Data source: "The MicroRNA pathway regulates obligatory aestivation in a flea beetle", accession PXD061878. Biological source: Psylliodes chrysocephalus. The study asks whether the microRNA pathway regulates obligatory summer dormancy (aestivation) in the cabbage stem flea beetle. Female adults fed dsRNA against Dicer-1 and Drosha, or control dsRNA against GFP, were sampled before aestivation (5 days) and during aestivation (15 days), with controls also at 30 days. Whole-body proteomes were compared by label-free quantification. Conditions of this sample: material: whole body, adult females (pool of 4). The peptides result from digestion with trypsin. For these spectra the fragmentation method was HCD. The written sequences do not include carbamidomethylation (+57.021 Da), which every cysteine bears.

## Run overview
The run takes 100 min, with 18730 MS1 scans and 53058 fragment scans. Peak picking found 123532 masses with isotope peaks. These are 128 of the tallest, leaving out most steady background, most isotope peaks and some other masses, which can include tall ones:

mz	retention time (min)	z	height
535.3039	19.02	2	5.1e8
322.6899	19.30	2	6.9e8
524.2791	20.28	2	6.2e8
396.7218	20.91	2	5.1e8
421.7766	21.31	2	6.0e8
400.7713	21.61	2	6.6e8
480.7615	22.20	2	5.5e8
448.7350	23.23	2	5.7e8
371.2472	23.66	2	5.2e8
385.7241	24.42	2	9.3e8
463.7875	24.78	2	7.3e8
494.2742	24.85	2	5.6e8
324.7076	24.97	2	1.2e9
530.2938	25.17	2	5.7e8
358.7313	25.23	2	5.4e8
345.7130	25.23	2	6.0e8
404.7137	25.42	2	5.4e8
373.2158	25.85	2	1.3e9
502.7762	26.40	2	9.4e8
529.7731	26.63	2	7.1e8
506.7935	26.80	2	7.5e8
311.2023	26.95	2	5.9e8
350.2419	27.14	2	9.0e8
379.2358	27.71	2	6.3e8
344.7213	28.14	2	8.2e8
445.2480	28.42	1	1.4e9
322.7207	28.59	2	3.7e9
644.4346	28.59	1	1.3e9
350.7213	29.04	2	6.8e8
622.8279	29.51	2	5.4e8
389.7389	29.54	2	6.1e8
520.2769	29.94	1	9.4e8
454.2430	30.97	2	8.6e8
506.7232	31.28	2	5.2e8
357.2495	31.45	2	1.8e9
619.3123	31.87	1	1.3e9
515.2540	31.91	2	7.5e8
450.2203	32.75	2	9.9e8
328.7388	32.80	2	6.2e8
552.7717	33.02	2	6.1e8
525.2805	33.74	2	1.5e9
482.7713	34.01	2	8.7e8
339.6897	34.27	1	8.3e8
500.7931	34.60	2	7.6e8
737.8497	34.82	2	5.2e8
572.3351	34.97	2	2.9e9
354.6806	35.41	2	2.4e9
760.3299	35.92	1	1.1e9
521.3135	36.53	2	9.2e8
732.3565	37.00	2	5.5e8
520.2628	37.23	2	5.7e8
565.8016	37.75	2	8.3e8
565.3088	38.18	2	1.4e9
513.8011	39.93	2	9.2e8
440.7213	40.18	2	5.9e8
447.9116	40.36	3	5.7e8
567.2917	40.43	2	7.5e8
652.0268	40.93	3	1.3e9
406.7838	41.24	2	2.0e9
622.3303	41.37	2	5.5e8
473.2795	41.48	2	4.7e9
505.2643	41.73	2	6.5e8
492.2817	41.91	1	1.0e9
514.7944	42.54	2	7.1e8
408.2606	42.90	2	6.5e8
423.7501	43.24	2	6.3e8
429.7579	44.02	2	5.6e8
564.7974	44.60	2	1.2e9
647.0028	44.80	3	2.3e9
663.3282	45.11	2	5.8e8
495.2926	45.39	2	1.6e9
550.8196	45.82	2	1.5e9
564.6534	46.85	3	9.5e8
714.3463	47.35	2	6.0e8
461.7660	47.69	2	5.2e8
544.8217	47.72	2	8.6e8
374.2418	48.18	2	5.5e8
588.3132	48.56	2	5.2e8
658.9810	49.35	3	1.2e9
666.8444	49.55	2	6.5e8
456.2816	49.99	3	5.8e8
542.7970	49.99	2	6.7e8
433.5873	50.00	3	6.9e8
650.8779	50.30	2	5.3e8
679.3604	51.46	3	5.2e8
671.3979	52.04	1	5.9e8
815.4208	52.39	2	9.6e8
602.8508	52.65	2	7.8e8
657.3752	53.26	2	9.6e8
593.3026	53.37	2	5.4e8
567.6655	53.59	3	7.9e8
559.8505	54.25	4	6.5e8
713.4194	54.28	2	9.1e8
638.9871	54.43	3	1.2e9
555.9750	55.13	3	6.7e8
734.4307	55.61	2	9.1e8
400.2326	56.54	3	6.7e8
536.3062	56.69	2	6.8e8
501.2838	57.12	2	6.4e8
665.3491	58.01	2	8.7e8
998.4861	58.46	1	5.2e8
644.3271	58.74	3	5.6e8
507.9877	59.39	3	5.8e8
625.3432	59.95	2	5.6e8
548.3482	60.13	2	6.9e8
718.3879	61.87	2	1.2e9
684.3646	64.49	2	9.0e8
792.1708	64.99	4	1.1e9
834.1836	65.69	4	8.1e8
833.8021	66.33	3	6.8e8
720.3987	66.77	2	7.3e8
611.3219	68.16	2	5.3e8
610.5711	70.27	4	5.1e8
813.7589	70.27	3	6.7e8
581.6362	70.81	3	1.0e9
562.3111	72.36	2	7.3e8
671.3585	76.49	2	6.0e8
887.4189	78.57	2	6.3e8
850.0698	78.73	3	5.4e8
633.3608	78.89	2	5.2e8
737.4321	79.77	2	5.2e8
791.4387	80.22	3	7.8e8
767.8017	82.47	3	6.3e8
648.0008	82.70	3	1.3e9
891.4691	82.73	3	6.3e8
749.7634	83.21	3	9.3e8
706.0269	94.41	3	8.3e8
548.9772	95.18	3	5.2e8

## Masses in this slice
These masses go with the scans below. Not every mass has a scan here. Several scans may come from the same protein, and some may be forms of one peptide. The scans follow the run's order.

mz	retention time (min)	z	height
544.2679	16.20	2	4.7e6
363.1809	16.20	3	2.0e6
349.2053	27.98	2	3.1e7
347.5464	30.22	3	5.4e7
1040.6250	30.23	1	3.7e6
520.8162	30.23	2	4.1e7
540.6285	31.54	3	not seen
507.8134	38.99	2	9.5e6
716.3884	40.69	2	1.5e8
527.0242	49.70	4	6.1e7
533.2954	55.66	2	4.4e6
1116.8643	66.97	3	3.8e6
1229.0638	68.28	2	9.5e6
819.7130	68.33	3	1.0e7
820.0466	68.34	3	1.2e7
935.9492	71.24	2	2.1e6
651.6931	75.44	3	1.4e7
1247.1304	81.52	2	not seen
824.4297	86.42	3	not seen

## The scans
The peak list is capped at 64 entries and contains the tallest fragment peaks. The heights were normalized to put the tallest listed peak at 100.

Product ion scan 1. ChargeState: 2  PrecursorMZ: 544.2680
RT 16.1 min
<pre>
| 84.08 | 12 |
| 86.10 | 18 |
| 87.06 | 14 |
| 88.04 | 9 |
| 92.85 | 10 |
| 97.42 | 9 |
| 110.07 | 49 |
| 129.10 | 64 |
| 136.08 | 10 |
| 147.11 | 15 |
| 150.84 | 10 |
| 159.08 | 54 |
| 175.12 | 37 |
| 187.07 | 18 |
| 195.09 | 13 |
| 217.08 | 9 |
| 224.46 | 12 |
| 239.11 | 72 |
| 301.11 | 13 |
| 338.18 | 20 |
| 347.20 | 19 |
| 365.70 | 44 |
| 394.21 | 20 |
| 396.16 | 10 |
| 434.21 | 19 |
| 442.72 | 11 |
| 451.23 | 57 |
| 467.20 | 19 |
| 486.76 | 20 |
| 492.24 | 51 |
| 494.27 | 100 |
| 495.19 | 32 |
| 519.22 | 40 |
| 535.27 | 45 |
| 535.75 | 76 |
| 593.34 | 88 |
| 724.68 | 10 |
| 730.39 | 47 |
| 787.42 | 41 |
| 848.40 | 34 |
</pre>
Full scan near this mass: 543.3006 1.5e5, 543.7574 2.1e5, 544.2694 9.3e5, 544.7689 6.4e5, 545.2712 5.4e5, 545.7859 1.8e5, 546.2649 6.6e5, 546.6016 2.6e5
Match: DANGHVFATR
Certainty: 99%
Protein: 40S ribosomal protein S4 (PSYICH_LOCUS8895, A0A9P0CVN0)
Fragment assignments: y1 175.12; y3 347.20; y4 494.27; y5 593.34; y6 730.39; y6^2+ 365.70; y7 787.42; y7^2+ 394.21; y8^2+ 451.23; y9^2+ 486.76; b2 187.07; b3 301.11; b5 495.19; y8-NH3^2+ 442.72; a1 88.04; a2 159.08; a5 467.20; prec-NH3^2+ 535.75; internal-GH 195.09; Imm-N 87.06; Imm-H 110.07

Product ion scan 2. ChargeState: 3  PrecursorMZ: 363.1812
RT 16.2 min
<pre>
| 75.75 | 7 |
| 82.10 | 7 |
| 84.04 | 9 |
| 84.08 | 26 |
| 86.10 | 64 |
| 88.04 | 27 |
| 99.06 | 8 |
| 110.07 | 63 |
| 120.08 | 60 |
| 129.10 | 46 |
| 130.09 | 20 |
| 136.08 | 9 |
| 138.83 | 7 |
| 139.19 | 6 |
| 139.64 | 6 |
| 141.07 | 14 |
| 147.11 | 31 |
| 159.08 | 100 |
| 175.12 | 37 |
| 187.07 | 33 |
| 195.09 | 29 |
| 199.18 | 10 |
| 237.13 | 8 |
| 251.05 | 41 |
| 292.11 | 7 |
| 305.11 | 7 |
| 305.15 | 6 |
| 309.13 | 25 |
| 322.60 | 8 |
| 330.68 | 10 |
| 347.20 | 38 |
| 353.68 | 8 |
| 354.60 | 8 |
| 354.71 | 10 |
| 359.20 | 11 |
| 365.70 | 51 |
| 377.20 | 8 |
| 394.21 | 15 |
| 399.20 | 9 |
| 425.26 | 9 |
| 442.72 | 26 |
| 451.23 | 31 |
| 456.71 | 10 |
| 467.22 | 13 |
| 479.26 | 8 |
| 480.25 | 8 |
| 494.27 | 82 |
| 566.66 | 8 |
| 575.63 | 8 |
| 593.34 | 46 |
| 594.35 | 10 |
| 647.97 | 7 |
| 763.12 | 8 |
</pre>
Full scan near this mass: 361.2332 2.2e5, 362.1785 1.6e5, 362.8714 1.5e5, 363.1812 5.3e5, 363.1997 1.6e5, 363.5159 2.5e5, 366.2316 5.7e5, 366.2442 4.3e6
The same neutral mass as scan 1, at another charge and at about the same time. Recurring here: that scan's b2, y1, y3, y4, y5, y6^2+, y7^2+ and y8^2+.
Match: DANGHVFATR
Certainty: 99%
Protein: 40S ribosomal protein S4 (PSYICH_LOCUS8895, A0A9P0CVN0)
Fragment assignments: y1 175.12; y3 347.20; y4 494.27; y5 593.34; y6^2+ 365.70; y7^2+ 394.21; y8^2+ 451.23; b2 187.07; y8-NH3^2+ 442.72; a1 88.04; a2 159.08; internal-GH 195.09; internal-HV 237.13; internal-NGH 309.13; Imm-H 110.07; Imm-F 120.08

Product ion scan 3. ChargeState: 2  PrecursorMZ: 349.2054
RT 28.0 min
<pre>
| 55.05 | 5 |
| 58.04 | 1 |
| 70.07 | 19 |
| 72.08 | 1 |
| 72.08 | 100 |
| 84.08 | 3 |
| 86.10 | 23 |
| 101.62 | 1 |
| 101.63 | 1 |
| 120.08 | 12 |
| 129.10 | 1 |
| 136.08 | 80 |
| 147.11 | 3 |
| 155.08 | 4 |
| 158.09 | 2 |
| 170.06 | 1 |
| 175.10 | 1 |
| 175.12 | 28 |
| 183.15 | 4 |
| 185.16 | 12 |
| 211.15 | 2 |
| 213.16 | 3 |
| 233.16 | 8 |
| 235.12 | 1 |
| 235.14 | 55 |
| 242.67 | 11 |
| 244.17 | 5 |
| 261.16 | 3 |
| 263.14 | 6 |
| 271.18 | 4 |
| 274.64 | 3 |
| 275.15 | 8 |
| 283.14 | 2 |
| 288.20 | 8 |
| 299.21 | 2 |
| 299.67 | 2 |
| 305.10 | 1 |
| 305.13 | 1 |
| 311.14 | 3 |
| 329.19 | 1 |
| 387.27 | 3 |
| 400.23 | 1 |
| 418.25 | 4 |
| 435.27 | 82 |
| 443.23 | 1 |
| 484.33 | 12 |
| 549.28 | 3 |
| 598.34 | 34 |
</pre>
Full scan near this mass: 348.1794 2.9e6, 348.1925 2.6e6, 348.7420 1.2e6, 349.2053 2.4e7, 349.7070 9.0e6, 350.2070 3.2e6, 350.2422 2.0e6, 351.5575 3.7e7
Match: unassigned

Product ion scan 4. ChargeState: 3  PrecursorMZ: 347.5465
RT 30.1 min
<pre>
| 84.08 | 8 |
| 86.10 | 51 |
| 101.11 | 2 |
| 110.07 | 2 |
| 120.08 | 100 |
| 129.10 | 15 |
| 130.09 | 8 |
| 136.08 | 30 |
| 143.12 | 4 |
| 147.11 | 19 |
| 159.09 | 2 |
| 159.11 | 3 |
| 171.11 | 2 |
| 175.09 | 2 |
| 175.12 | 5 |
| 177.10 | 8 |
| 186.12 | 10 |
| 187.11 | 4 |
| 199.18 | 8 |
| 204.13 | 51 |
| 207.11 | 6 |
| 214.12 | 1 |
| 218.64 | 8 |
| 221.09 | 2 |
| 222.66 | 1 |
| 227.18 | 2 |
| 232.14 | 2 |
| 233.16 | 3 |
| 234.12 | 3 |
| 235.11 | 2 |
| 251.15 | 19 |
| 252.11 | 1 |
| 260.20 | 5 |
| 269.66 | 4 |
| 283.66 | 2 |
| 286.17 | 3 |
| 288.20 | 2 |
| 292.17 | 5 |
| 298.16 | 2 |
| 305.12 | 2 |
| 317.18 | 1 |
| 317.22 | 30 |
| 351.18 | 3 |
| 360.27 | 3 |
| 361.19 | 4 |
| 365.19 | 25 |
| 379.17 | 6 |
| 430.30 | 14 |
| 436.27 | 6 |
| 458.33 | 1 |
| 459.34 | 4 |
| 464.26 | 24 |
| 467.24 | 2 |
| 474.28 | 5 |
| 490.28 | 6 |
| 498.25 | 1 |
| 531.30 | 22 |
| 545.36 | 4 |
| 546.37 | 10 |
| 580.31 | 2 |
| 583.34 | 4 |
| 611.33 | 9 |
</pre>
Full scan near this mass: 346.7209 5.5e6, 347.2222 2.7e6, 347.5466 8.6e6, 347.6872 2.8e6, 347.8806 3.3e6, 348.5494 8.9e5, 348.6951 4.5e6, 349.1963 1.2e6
Match: LHNVFIIGK
Certainty: 99%
Protein: 40S ribosomal protein S4 (PSYICH_LOCUS8895, A0A9P0CVN0)
Fragment assignments: y1 147.11; y2 204.13; y3 317.22; y3^2+ 159.11; y4 430.30; b2 251.15; b3 365.19; b4 464.26; b5 611.33; y1-H2O 129.10; y1-NH3 130.09; y2-H2O 186.12; y2-NH3 187.11; a4 436.27; a5 583.34; internal-IG-CO 143.12; internal-IG 171.11; internal-II-CO 199.18; internal-NV 214.12; internal-II 227.18; internal-HN 252.11; internal-HNV 351.18; internal-HNVF 498.25; Imm-K-NH3 84.08; Imm-L/I 86.10; Imm-K 101.11; Imm-H 110.07; Imm-F 120.08

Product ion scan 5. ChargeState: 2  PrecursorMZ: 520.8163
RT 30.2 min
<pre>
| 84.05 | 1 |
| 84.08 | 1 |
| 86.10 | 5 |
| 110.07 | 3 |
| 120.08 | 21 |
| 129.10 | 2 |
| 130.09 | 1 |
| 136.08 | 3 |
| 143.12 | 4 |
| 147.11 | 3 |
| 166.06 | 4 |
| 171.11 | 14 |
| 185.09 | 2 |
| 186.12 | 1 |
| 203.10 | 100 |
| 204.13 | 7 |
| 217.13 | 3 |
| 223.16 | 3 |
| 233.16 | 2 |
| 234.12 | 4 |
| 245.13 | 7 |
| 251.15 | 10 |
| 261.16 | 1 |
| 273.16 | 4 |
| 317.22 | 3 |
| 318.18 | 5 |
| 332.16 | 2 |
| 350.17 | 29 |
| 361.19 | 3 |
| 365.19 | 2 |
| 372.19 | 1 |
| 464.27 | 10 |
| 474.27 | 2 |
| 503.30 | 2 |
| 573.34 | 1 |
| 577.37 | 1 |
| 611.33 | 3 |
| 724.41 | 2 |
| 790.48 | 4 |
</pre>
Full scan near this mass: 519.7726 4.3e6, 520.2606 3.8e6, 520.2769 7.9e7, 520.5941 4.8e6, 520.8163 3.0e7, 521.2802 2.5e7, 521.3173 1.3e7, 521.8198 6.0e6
Same neutral mass as scan 4, at another charge and at about the same time. Recurring here: scan 4's b2, b3, b5, y1, y2 and y3.
Match: LHNVFIIGK
Certainty: 99%
Protein: 40S ribosomal protein S4 (PSYICH_LOCUS8895, A0A9P0CVN0)
Fragment assignments: y1 147.11; y2 204.13; y3 317.22; y5 577.37; y7 790.48; y8^2+ 464.27; b2 251.15; b3 365.19; b5 611.33; b6 724.41; y1-H2O 129.10; y1-NH3 130.09; y2-H2O 186.12; a2 223.16; internal-NVF 361.19; internal-NVFI 474.27; Imm-K-NH3 84.08; Imm-L/I 86.10; Imm-H 110.07; Imm-F 120.08

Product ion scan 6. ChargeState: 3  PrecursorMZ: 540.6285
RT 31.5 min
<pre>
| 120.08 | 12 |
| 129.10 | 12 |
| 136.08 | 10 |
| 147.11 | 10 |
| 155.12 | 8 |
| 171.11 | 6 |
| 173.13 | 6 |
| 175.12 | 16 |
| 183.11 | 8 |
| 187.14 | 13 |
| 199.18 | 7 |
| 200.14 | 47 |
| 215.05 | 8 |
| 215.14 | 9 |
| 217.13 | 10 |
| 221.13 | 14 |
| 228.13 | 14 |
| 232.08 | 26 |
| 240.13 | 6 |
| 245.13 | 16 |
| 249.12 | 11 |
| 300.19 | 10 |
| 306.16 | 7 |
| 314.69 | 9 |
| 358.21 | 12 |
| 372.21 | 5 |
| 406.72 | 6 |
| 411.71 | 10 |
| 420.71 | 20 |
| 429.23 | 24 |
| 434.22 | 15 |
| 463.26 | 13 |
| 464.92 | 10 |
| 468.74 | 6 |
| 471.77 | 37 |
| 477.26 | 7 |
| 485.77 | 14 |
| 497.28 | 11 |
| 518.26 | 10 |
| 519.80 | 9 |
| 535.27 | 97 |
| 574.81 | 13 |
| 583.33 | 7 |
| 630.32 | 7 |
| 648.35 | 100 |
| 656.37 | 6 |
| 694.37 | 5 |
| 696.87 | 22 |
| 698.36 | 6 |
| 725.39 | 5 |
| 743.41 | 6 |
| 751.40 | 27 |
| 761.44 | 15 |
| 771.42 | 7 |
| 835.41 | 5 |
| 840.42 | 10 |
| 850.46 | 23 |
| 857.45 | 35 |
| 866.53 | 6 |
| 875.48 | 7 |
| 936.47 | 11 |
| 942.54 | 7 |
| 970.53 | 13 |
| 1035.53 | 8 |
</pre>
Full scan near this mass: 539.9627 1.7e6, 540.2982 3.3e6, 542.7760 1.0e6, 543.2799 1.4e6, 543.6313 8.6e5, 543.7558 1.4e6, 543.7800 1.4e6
Match: NIPFIVTHDGHTLR
Certainty: 99%
Protein: 40S ribosomal protein S4 (PSYICH_LOCUS8895, A0A9P0CVN0)
Fragment assignments: y1 175.12; y5 583.33; y6 698.36; y7 835.41; y8 936.47; y8^2+ 468.74; y9 1035.53; y9^2+ 518.26; y10^2+ 574.81; y11^2+ 648.35; y12^2+ 696.87; y12^3+ 464.92; b2 228.13; a2 200.14; internal-IPF 358.21; Imm-F 120.08
Likely interfering peptide: KREELSNILTQMR, charge 3, m/z 539.96; its peaks: y2 306.16; y3 434.22; y4 535.27; b6 743.41; y6 761.44; b7 857.45; y7 875.48; b8 970.53

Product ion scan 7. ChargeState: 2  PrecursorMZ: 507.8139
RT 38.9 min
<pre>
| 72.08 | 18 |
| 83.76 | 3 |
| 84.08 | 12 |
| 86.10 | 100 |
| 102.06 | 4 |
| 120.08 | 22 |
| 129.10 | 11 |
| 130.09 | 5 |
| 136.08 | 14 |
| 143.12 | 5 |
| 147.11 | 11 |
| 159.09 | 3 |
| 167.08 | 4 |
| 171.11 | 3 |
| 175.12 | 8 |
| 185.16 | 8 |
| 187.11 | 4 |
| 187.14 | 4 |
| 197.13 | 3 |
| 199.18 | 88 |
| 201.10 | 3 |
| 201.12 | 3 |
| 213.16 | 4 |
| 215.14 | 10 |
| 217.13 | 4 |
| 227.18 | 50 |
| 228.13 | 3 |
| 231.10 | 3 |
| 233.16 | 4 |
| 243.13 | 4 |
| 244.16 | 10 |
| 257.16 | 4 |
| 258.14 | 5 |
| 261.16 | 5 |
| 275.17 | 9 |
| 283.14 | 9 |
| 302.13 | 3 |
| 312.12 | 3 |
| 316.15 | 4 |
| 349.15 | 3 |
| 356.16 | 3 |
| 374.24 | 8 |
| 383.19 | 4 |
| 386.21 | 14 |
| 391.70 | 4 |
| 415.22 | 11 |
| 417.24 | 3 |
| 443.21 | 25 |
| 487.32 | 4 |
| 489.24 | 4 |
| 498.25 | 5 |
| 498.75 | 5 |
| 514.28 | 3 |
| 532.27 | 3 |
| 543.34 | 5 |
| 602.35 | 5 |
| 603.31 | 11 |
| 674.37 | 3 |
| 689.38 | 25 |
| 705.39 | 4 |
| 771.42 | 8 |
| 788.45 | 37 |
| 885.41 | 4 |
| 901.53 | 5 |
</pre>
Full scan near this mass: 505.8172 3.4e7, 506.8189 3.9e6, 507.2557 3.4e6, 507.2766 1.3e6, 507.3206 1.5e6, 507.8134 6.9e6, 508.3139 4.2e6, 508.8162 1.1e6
Match: LLVSDIVQK
Certainty: 95%
Protein: Serpin domain-containing protein (PSYICH_LOCUS13308, A0A9P0GKX8)
Fragment assignments: y1 147.11; y2 275.17; y3 374.24; y4 487.32; y4^2+ 244.16; y5 602.35; y6 689.38; y7 788.45; y8 901.53; b2 227.18; y1-H2O 129.10; y1-NH3 130.09; y2-H2O 257.16; y2-NH3 258.14; y7-NH3 771.42; y7-NH3^2+ 386.21; a2 199.18; internal-LV-CO 185.16; internal-VS 187.11; internal-LV 213.16; internal-VQ 228.13; internal-VSD 302.13; internal-SDI 316.15; internal-LVSD 415.22; Imm-V 72.08; Imm-K-NH3 84.08; Imm-L/I 86.10

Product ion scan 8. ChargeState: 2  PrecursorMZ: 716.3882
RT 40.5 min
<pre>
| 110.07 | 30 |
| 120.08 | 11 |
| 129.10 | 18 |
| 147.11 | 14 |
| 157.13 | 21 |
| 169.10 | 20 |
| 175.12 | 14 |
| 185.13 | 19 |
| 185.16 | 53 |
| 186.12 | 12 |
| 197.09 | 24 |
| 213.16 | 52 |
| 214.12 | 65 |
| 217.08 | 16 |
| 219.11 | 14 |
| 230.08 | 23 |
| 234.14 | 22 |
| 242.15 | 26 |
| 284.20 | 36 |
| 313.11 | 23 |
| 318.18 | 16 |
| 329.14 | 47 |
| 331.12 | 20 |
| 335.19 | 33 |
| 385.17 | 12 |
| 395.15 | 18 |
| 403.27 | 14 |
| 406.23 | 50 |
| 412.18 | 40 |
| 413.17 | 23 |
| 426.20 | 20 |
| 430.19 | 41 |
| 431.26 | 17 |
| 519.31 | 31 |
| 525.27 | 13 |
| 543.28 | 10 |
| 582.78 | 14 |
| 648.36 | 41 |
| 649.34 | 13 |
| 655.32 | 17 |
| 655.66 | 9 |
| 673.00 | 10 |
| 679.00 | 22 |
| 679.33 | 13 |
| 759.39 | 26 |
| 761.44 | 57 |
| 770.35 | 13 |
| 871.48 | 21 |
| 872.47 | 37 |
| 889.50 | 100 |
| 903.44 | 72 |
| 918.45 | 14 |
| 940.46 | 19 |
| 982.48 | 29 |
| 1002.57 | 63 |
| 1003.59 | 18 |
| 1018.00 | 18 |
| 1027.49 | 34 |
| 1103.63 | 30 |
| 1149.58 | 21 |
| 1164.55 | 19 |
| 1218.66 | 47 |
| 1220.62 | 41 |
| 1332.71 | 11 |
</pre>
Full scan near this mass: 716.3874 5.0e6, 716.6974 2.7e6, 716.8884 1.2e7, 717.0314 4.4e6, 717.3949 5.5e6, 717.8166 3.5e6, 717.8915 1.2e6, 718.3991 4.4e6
Match: VNDTIQLEIATSK
Certainty: 99%
Protein: 40S ribosomal protein S4 (PSYICH_LOCUS8895, A0A9P0CVN0)
Fragment assignments: y1 147.11; y2 234.14; y3 335.19; y4 406.23; y5 519.31; y6 648.36; y7 761.44; y8 889.50; y10 1103.63; y11 1218.66; y12 1332.71; b2 214.12; b3 329.14; b4 430.19; b5 543.28; y1-H2O 129.10; y8-H2O 871.48; y8-NH3 872.47; b2-NH3 197.09; b4-H2O 412.18; b4-NH3 413.17; b5-H2O 525.27; a2 186.12; internal-IA-CO 157.13; internal-IA 185.13; internal-DT 217.08; internal-ND 230.08; internal-IQ 242.15; internal-NDT-H2O 313.11; internal-NDT 331.12
Likely interfering peptide: IVAFVGSPVASEEK, charge 2, m/z 716.89; its peaks: b2 213.16; b3 284.20; b4 431.26; y7 759.39; y9 903.44; y11 1149.58; y12 1220.62

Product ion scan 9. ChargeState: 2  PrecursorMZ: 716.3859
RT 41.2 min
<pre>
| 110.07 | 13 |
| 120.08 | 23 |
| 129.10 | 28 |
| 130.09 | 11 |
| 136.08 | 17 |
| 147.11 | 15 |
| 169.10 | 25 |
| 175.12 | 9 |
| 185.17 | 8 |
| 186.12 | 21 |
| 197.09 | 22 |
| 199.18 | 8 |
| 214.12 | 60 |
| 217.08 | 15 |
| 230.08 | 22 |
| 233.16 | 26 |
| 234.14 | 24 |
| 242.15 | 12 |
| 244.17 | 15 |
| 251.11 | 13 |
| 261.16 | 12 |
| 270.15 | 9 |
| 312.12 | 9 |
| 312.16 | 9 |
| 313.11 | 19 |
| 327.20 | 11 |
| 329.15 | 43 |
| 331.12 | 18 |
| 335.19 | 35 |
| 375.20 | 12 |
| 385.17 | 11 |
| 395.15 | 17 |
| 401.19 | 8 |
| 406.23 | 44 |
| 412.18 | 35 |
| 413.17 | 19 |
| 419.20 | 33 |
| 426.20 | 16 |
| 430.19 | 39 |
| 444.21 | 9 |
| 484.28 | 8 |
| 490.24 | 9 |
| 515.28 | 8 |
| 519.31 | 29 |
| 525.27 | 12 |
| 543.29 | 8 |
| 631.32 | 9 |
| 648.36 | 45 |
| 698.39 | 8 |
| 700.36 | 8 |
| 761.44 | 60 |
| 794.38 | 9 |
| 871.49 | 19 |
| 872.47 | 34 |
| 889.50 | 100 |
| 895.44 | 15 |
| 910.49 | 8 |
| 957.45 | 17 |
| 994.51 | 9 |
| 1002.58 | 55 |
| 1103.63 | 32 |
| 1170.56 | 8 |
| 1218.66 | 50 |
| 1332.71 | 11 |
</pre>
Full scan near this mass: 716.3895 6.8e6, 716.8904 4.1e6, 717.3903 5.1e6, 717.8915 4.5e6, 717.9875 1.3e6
Same precursor as scan 8. Shared peaks include that scan's y4, y5, y6, y7, y8, y10, y11 and y12.
Match: VNDTIQLEIATSK
Certainty: 99%
Protein: 40S ribosomal protein S4 (PSYICH_LOCUS8895, A0A9P0CVN0)
Fragment assignments: y1 147.11; y2 234.14; y3 335.19; y4 406.23; y5 519.31; y6 648.36; y7 761.44; y8 889.50; y9 1002.58; y10 1103.63; y11 1218.66; y12 1332.71; b2 214.12; b3 329.15; b4 430.19; y1-H2O 129.10; y1-NH3 130.09; y6-NH3 631.32; y8-H2O 871.49; y8-NH3 872.47; b2-NH3 197.09; b3-NH3 312.12; b4-H2O 412.18; b4-NH3 413.17; b5-H2O 525.27; a2 186.12; internal-DT 217.08; internal-ND 230.08; internal-IQ 242.15; internal-NDT-H2O 313.11; internal-NDT 331.12; internal-NDTI 444.21; internal-IQLE 484.28

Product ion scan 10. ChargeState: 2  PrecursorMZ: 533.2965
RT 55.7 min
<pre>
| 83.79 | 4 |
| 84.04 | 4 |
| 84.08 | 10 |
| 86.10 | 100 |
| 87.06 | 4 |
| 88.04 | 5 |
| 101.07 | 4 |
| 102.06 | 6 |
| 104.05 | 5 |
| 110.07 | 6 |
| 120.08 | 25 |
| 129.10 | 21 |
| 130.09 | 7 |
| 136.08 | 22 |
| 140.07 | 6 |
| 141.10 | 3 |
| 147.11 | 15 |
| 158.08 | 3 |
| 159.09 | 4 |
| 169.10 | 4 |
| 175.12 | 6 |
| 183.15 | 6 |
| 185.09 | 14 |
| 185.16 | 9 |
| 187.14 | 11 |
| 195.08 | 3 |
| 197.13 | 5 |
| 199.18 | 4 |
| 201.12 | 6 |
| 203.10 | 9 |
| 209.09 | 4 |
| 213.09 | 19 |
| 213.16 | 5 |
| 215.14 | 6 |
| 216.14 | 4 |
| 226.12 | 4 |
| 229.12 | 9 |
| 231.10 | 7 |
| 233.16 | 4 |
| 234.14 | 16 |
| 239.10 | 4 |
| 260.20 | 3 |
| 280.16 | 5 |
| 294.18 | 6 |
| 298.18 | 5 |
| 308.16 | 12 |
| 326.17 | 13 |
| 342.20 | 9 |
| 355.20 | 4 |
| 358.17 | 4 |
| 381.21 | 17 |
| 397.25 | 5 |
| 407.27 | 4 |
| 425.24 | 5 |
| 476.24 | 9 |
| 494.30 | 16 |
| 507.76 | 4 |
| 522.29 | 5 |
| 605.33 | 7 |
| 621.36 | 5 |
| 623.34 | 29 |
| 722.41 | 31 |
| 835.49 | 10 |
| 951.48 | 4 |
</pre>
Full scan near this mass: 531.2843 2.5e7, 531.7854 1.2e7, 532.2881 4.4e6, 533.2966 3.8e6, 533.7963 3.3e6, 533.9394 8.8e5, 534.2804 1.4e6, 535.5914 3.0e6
Match: ETIVELFSK
Certainty: 99%
Protein: Globin domain-containing protein (PSYICH_LOCUS9113, A0A9P0D2E2)
Fragment assignments: y1 147.11; y2 234.14; y3 381.21; y4 494.30; y5 623.34; y6 722.41; y7 835.49; b2 231.10; y1-H2O 129.10; y1-NH3 130.09; y2-H2O 216.14; y5-H2O 605.33; b2-H2O 213.09; b3-H2O 326.17; b4-H2O 425.24; a1 102.06; a2 203.10; internal-IV-CO 185.16; internal-TI-CO 187.14; internal-TI-H2O 197.13; internal-VE-CO 201.12; internal-IV 213.16; internal-TI 215.14; internal-VE 229.12; internal-IVE 342.20; Imm-E-H2O 84.04; Imm-K-NH3 84.08; Imm-L/I 86.10; Imm-F 120.08

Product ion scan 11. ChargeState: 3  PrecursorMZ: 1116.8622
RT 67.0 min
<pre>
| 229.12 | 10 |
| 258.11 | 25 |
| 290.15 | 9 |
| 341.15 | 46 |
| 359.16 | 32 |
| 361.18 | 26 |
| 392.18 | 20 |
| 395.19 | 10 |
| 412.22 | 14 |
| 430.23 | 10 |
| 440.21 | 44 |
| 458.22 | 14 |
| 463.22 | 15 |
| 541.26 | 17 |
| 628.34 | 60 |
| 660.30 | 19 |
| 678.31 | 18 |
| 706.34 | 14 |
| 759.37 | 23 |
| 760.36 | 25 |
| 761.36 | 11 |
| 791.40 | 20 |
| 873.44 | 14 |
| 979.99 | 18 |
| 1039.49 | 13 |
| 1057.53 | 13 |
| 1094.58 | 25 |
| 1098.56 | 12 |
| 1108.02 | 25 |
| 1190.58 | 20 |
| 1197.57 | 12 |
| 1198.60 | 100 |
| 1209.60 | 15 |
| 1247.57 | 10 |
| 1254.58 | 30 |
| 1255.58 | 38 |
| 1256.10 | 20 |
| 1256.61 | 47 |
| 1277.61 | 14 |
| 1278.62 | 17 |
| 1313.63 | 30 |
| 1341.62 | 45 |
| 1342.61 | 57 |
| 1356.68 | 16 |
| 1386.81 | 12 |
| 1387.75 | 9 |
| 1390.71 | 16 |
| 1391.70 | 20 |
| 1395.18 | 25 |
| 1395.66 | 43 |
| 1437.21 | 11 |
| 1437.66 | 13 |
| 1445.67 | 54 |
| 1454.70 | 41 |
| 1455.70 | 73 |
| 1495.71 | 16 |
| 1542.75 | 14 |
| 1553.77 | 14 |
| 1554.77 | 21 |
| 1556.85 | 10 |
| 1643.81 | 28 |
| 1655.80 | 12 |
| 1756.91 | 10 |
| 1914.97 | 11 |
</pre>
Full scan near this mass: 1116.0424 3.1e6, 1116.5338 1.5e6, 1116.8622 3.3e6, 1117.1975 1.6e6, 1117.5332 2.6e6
Match: GEATVTYDDPNAAQSAITWFDGKEFQGSTIK selected as M+1
Certainty: 99%
Protein: RNA-binding protein cabeza (PSYICH_LOCUS2957, A0A9P0CGZ2)
Fragment assignments: y10 1094.58; y11 1209.60; y12 1356.68; y13 1542.75; y14 1643.81; y15 1756.91; y17 1914.97; y19^2+ 1057.53; y22^2+ 1198.60; y23^2+ 1256.10; y24^2+ 1313.63; y25^2+ 1395.18; y26^2+ 1445.67; b3 258.11; b4 359.16; b5 458.22; y23-NH3^2+ 1247.57; b4-H2O 341.15; b5-H2O 440.21; b6-H2O 541.26; a5 430.23; y23^2+ isotope 1256.61

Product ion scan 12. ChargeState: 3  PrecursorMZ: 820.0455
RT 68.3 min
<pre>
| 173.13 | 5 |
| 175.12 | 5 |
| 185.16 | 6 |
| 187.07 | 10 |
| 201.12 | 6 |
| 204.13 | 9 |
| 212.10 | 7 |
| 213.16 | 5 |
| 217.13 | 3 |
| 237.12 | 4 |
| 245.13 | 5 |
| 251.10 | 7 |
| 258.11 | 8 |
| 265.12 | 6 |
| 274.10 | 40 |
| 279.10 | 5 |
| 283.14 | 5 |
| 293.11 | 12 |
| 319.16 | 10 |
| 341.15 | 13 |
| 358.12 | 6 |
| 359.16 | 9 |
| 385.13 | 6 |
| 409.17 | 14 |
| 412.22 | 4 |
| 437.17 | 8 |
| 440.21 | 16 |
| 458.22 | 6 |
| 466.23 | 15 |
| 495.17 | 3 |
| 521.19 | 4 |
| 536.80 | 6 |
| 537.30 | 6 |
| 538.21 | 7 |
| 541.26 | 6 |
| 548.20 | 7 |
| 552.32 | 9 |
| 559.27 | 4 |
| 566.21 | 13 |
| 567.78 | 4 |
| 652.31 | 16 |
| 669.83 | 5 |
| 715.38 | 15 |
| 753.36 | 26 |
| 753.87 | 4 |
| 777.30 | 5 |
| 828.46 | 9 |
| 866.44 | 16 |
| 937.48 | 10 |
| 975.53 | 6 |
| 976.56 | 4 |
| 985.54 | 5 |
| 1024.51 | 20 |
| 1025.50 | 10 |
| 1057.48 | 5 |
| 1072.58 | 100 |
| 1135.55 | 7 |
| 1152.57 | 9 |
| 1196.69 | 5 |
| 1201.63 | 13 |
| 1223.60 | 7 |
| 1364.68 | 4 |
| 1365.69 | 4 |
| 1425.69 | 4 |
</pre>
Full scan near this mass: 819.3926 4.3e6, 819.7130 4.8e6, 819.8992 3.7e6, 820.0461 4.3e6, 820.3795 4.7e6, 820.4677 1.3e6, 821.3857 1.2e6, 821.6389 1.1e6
Match: GEATVTYDDPNAAQSAITWFDGK selected as M+1
Certainty: 95%
Protein: RNA-binding protein cabeza (PSYICH_LOCUS2957, A0A9P0CGZ2)
Fragment assignments: y2 204.13; y3 319.16; y4 466.23; y5 652.31; y6 753.36; y7 866.44; y8 937.48; y9 1024.51; y10 1152.57; y11 1223.60; b2 187.07; b3 258.11; b4 359.16; b5 458.22; b6 559.27; y10-NH3 1135.55; y10-H2O^2+ 567.78; b4-H2O 341.15; b5-H2O 440.21; b6-H2O 541.26; internal-PNA 283.14; internal-TYDD 495.17

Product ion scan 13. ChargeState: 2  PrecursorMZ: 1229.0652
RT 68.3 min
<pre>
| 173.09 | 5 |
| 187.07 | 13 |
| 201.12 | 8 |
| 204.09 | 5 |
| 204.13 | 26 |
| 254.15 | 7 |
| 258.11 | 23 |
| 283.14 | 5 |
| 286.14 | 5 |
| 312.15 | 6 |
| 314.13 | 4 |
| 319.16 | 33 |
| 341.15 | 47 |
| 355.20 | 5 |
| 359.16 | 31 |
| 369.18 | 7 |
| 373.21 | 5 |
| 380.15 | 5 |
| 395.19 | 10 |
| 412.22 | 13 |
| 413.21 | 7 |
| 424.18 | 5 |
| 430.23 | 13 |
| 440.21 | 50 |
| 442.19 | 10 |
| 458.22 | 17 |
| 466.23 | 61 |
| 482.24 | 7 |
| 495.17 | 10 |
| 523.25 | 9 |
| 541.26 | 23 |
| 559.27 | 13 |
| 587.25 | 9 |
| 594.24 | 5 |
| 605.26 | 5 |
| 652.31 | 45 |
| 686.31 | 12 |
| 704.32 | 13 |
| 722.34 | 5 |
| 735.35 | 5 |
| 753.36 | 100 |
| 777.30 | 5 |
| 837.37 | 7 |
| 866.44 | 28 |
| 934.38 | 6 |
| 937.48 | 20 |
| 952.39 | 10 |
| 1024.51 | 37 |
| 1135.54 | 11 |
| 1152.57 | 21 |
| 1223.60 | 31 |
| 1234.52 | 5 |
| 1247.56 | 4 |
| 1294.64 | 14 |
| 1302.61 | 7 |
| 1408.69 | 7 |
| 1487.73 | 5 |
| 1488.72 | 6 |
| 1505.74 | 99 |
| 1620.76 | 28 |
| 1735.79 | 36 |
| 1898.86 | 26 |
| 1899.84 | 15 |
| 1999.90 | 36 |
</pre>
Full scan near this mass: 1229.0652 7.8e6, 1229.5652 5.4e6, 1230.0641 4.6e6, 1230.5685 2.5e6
Match: GEATVTYDDPNAAQSAITWFDGK
Certainty: 99%
Protein: RNA-binding protein cabeza (PSYICH_LOCUS2957, A0A9P0CGZ2)
Fragment assignments: y2 204.13; y3 319.16; y4 466.23; y5 652.31; y6 753.36; y7 866.44; y8 937.48; y9 1024.51; y10 1152.57; y11 1223.60; y12 1294.64; y13 1408.69; y14 1505.74; y15 1620.76; y16 1735.79; y17 1898.86; y18 1999.90; b2 187.07; b3 258.11; b4 359.16; b5 458.22; b6 559.27; b7 722.34; b8 837.37; b9 952.39; b12 1234.52; y10-NH3 1135.54; y14-H2O 1487.73; y14-NH3 1488.72; b4-H2O 341.15; b5-H2O 440.21; b6-H2O 541.26; b7-H2O 704.32; b9-H2O 934.38; a5 430.23; internal-AT 173.09; internal-TV 201.12; internal-PNA 283.14; internal-ATVT 373.21; internal-TYD 380.15; internal-PNAAQ 482.24; internal-TYDD 495.17

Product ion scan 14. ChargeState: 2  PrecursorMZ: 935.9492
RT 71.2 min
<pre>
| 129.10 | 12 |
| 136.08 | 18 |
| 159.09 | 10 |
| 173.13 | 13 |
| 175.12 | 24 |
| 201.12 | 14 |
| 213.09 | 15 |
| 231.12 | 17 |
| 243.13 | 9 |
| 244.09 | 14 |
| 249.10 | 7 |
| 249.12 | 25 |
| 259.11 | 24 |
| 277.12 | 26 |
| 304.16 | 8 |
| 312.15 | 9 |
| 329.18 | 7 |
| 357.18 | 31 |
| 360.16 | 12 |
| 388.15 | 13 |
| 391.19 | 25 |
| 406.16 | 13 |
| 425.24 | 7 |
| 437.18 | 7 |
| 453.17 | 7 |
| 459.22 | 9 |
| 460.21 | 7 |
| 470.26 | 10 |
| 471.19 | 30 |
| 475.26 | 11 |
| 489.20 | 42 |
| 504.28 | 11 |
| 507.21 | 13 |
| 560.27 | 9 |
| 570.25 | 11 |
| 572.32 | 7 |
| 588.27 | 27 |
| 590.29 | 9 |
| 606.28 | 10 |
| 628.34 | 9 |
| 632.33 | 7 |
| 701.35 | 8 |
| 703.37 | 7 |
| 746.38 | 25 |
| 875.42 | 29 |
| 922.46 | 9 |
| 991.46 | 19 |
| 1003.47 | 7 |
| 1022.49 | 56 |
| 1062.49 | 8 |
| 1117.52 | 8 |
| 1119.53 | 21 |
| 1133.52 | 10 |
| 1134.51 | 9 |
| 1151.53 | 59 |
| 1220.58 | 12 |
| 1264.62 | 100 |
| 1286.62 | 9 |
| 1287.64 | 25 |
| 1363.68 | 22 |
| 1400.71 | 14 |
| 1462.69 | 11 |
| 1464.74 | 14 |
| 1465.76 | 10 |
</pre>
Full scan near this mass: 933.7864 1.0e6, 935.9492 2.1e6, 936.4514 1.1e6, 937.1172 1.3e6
Match: EFETVLEFENQLSER selected as M+1
Certainty: 99%
Protein: Serpin domain-containing protein (PSYICH_LOCUS13308, A0A9P0GKX8)
Fragment assignments: y1 175.12; y2 304.16; y3 391.19; y4 504.28; y5 632.33; y6 746.38; y7 875.42; y8 1022.49; y9 1151.53; y10 1264.62; y11 1363.68; y12 1464.74; b2 277.12; b3 406.16; b4 507.21; b5 606.28; y9-H2O 1133.52; y9-NH3 1134.51; b2-H2O 259.11; b3-H2O 388.15; b4-H2O 489.20; b5-H2O 588.27; b6-H2O 701.35; a2 249.12; internal-TV-CO 173.13; internal-TV 201.12; internal-LE 243.13; internal-EN 244.09; internal-QLS 329.18

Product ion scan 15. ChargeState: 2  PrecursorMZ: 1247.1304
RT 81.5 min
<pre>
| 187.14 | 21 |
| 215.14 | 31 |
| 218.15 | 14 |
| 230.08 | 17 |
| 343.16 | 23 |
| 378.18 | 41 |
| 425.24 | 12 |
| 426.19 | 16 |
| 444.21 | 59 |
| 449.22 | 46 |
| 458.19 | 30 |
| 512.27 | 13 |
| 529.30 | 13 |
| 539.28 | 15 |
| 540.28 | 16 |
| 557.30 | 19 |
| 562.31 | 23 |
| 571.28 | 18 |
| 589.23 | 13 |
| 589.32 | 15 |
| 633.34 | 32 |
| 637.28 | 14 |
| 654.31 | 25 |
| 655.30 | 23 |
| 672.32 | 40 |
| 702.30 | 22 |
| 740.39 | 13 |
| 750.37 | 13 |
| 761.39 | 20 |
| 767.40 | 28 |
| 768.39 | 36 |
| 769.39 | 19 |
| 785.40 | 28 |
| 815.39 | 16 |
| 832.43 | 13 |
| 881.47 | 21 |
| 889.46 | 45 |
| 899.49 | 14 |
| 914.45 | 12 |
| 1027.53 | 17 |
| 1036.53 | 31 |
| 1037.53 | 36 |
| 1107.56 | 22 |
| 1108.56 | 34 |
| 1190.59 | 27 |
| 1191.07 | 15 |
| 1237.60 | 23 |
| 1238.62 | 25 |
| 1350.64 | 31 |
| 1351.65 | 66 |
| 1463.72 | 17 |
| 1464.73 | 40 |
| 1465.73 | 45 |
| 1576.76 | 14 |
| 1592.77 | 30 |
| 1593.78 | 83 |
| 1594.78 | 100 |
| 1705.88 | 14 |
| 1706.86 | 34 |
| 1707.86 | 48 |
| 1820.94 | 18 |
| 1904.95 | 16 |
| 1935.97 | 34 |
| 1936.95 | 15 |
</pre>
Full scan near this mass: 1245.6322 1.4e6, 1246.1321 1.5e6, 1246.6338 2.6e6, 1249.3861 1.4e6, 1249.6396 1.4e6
Match: not identified
Some peaks fit a peptide that may have been co-isolated: TLNDIDLIEINEAFGAQALACAK, charge 2, m/z 1245.63; its peaks: b2 215.14; y2 218.15; y3 378.18; b4 444.21; y4 449.22; b5 557.30; y6 633.34; b6 672.32; y7 761.39; b7 785.40; y8 832.43; y9 889.46; b9 1027.53; y10 1036.53; y11 1107.56; y13 1350.64; y15 1592.77

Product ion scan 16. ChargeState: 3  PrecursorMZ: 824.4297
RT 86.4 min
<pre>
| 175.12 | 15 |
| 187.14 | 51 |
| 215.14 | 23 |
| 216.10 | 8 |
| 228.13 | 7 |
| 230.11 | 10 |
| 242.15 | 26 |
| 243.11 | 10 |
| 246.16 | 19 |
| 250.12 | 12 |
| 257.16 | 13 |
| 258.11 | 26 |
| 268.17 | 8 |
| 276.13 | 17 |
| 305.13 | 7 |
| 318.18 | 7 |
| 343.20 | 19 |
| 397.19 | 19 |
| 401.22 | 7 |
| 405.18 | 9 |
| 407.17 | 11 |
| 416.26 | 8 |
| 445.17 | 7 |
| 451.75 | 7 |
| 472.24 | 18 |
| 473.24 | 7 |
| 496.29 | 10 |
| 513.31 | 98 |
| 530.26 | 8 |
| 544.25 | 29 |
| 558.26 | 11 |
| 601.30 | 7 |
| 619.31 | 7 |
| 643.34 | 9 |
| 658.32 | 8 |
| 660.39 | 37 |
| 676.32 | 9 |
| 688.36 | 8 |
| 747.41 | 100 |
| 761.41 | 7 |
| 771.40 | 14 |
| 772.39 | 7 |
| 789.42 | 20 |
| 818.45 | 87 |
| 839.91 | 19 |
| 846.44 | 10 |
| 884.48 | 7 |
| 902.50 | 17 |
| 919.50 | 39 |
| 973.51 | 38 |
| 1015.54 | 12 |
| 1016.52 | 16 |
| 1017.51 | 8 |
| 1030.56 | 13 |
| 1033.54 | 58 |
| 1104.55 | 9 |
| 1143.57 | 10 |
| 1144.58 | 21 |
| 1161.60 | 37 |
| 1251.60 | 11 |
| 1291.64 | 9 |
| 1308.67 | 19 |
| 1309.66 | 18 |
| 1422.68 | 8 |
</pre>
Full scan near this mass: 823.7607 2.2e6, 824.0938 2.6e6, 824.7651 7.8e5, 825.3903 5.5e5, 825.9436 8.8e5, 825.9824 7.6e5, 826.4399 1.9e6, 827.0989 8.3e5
Match: TLQEFGLLQMFQNTASFPGIAR selected as M+2
Certainty: 99%
Protein: Serpin domain-containing protein (PSYICH_LOCUS13308, A0A9P0GKX8)
Fragment assignments: y1 175.12; y2 246.16; y4 416.26; y5 513.31; y5^2+ 257.16; y6 660.39; y7 747.41; y8 818.45; y9 919.50; y10 1033.54; b2 215.14; b3 343.20; b4 472.24; b5 619.31; b6 676.32; b7 789.42; b8 902.50; b9 1030.56; b10 1161.60; b11 1308.67; y5-NH3 496.29; y8-NH3^2+ 401.22; y10-H2O 1015.54; y10-NH3 1016.52; y13-NH3 1422.68; b5-H2O 601.30; b6-H2O 658.32; b7-H2O 771.40; b7-NH3 772.39; b8-H2O 884.48; b10-H2O 1143.57; b10-NH3 1144.58; b11-NH3 1291.64; a2 187.14; a7 761.41; internal-NT 216.10; internal-QE-CO 230.11; internal-LQ 242.15; internal-QN 243.11; internal-QE 258.11; internal-PGI 268.17; internal-FQ 276.13; internal-FGL 318.18; internal-QEF 405.18

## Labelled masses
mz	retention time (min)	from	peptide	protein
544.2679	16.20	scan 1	DANGHVFATR	40S ribosomal protein S4 (A0A9P0CVN0)
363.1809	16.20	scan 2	DANGHVFATR	40S ribosomal protein S4 (A0A9P0CVN0)
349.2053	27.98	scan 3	unlabelled	-
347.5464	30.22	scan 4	LHNVFIIGK	40S ribosomal protein S4 (A0A9P0CVN0)
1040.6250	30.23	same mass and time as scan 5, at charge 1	LHNVFIIGK	40S ribosomal protein S4 (A0A9P0CVN0)
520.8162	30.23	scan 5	LHNVFIIGK	40S ribosomal protein S4 (A0A9P0CVN0)
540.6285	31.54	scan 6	NIPFIVTHDGHTLR	40S ribosomal protein S4 (A0A9P0CVN0)
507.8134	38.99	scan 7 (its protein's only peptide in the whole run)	LLVSDIVQK	Serpin domain-containing protein (A0A9P0GKX8) (rests on one peptide)
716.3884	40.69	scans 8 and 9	VNDTIQLEIATSK	40S ribosomal protein S4 (A0A9P0CVN0)
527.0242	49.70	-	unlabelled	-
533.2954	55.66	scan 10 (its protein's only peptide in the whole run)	ETIVELFSK	Globin domain-containing protein (A0A9P0D2E2) (rests on one peptide)
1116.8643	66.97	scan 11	GEATVTYDDPNAAQSAITWFDGKEFQGSTIK selected as M+1	RNA-binding protein cabeza (A0A9P0CGZ2)
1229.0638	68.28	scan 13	GEATVTYDDPNAAQSAITWFDGK	RNA-binding protein cabeza (A0A9P0CGZ2)
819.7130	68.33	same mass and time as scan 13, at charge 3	GEATVTYDDPNAAQSAITWFDGK	RNA-binding protein cabeza (A0A9P0CGZ2)
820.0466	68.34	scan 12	GEATVTYDDPNAAQSAITWFDGK selected as M+1	RNA-binding protein cabeza (A0A9P0CGZ2)
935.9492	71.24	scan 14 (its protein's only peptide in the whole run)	EFETVLEFENQLSER selected as M+1	Serpin domain-containing protein (A0A9P0GKX8) (rests on one peptide)
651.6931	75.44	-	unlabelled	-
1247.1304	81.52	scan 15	unlabelled	-
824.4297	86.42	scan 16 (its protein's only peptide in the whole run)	TLQEFGLLQMFQNTASFPGIAR selected as M+2	Serpin domain-containing protein (A0A9P0GKX8) (rests on one peptide)

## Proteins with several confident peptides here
- Scans 1, 2, 4, 5, 6, 8 and 9: 4 peptides of 40S ribosomal protein S4 (PSYICH_LOCUS8895, A0A9P0CVN0). These scans cover residues 135-148, 156-168 and 212-230 of its 261 residues.
- Scans 7, 14 and 16: 3 peptides of Serpin domain-containing protein (PSYICH_LOCUS13308, A0A9P0GKX8). These scans cover residues 81-95, 310-331 and 340-348 of its 420 residues.
- Scans 11, 12 and 13: 2 peptides of RNA-binding protein cabeza (PSYICH_LOCUS2957, A0A9P0CGZ2). These scans cover residues 199-229 of its 404 residues.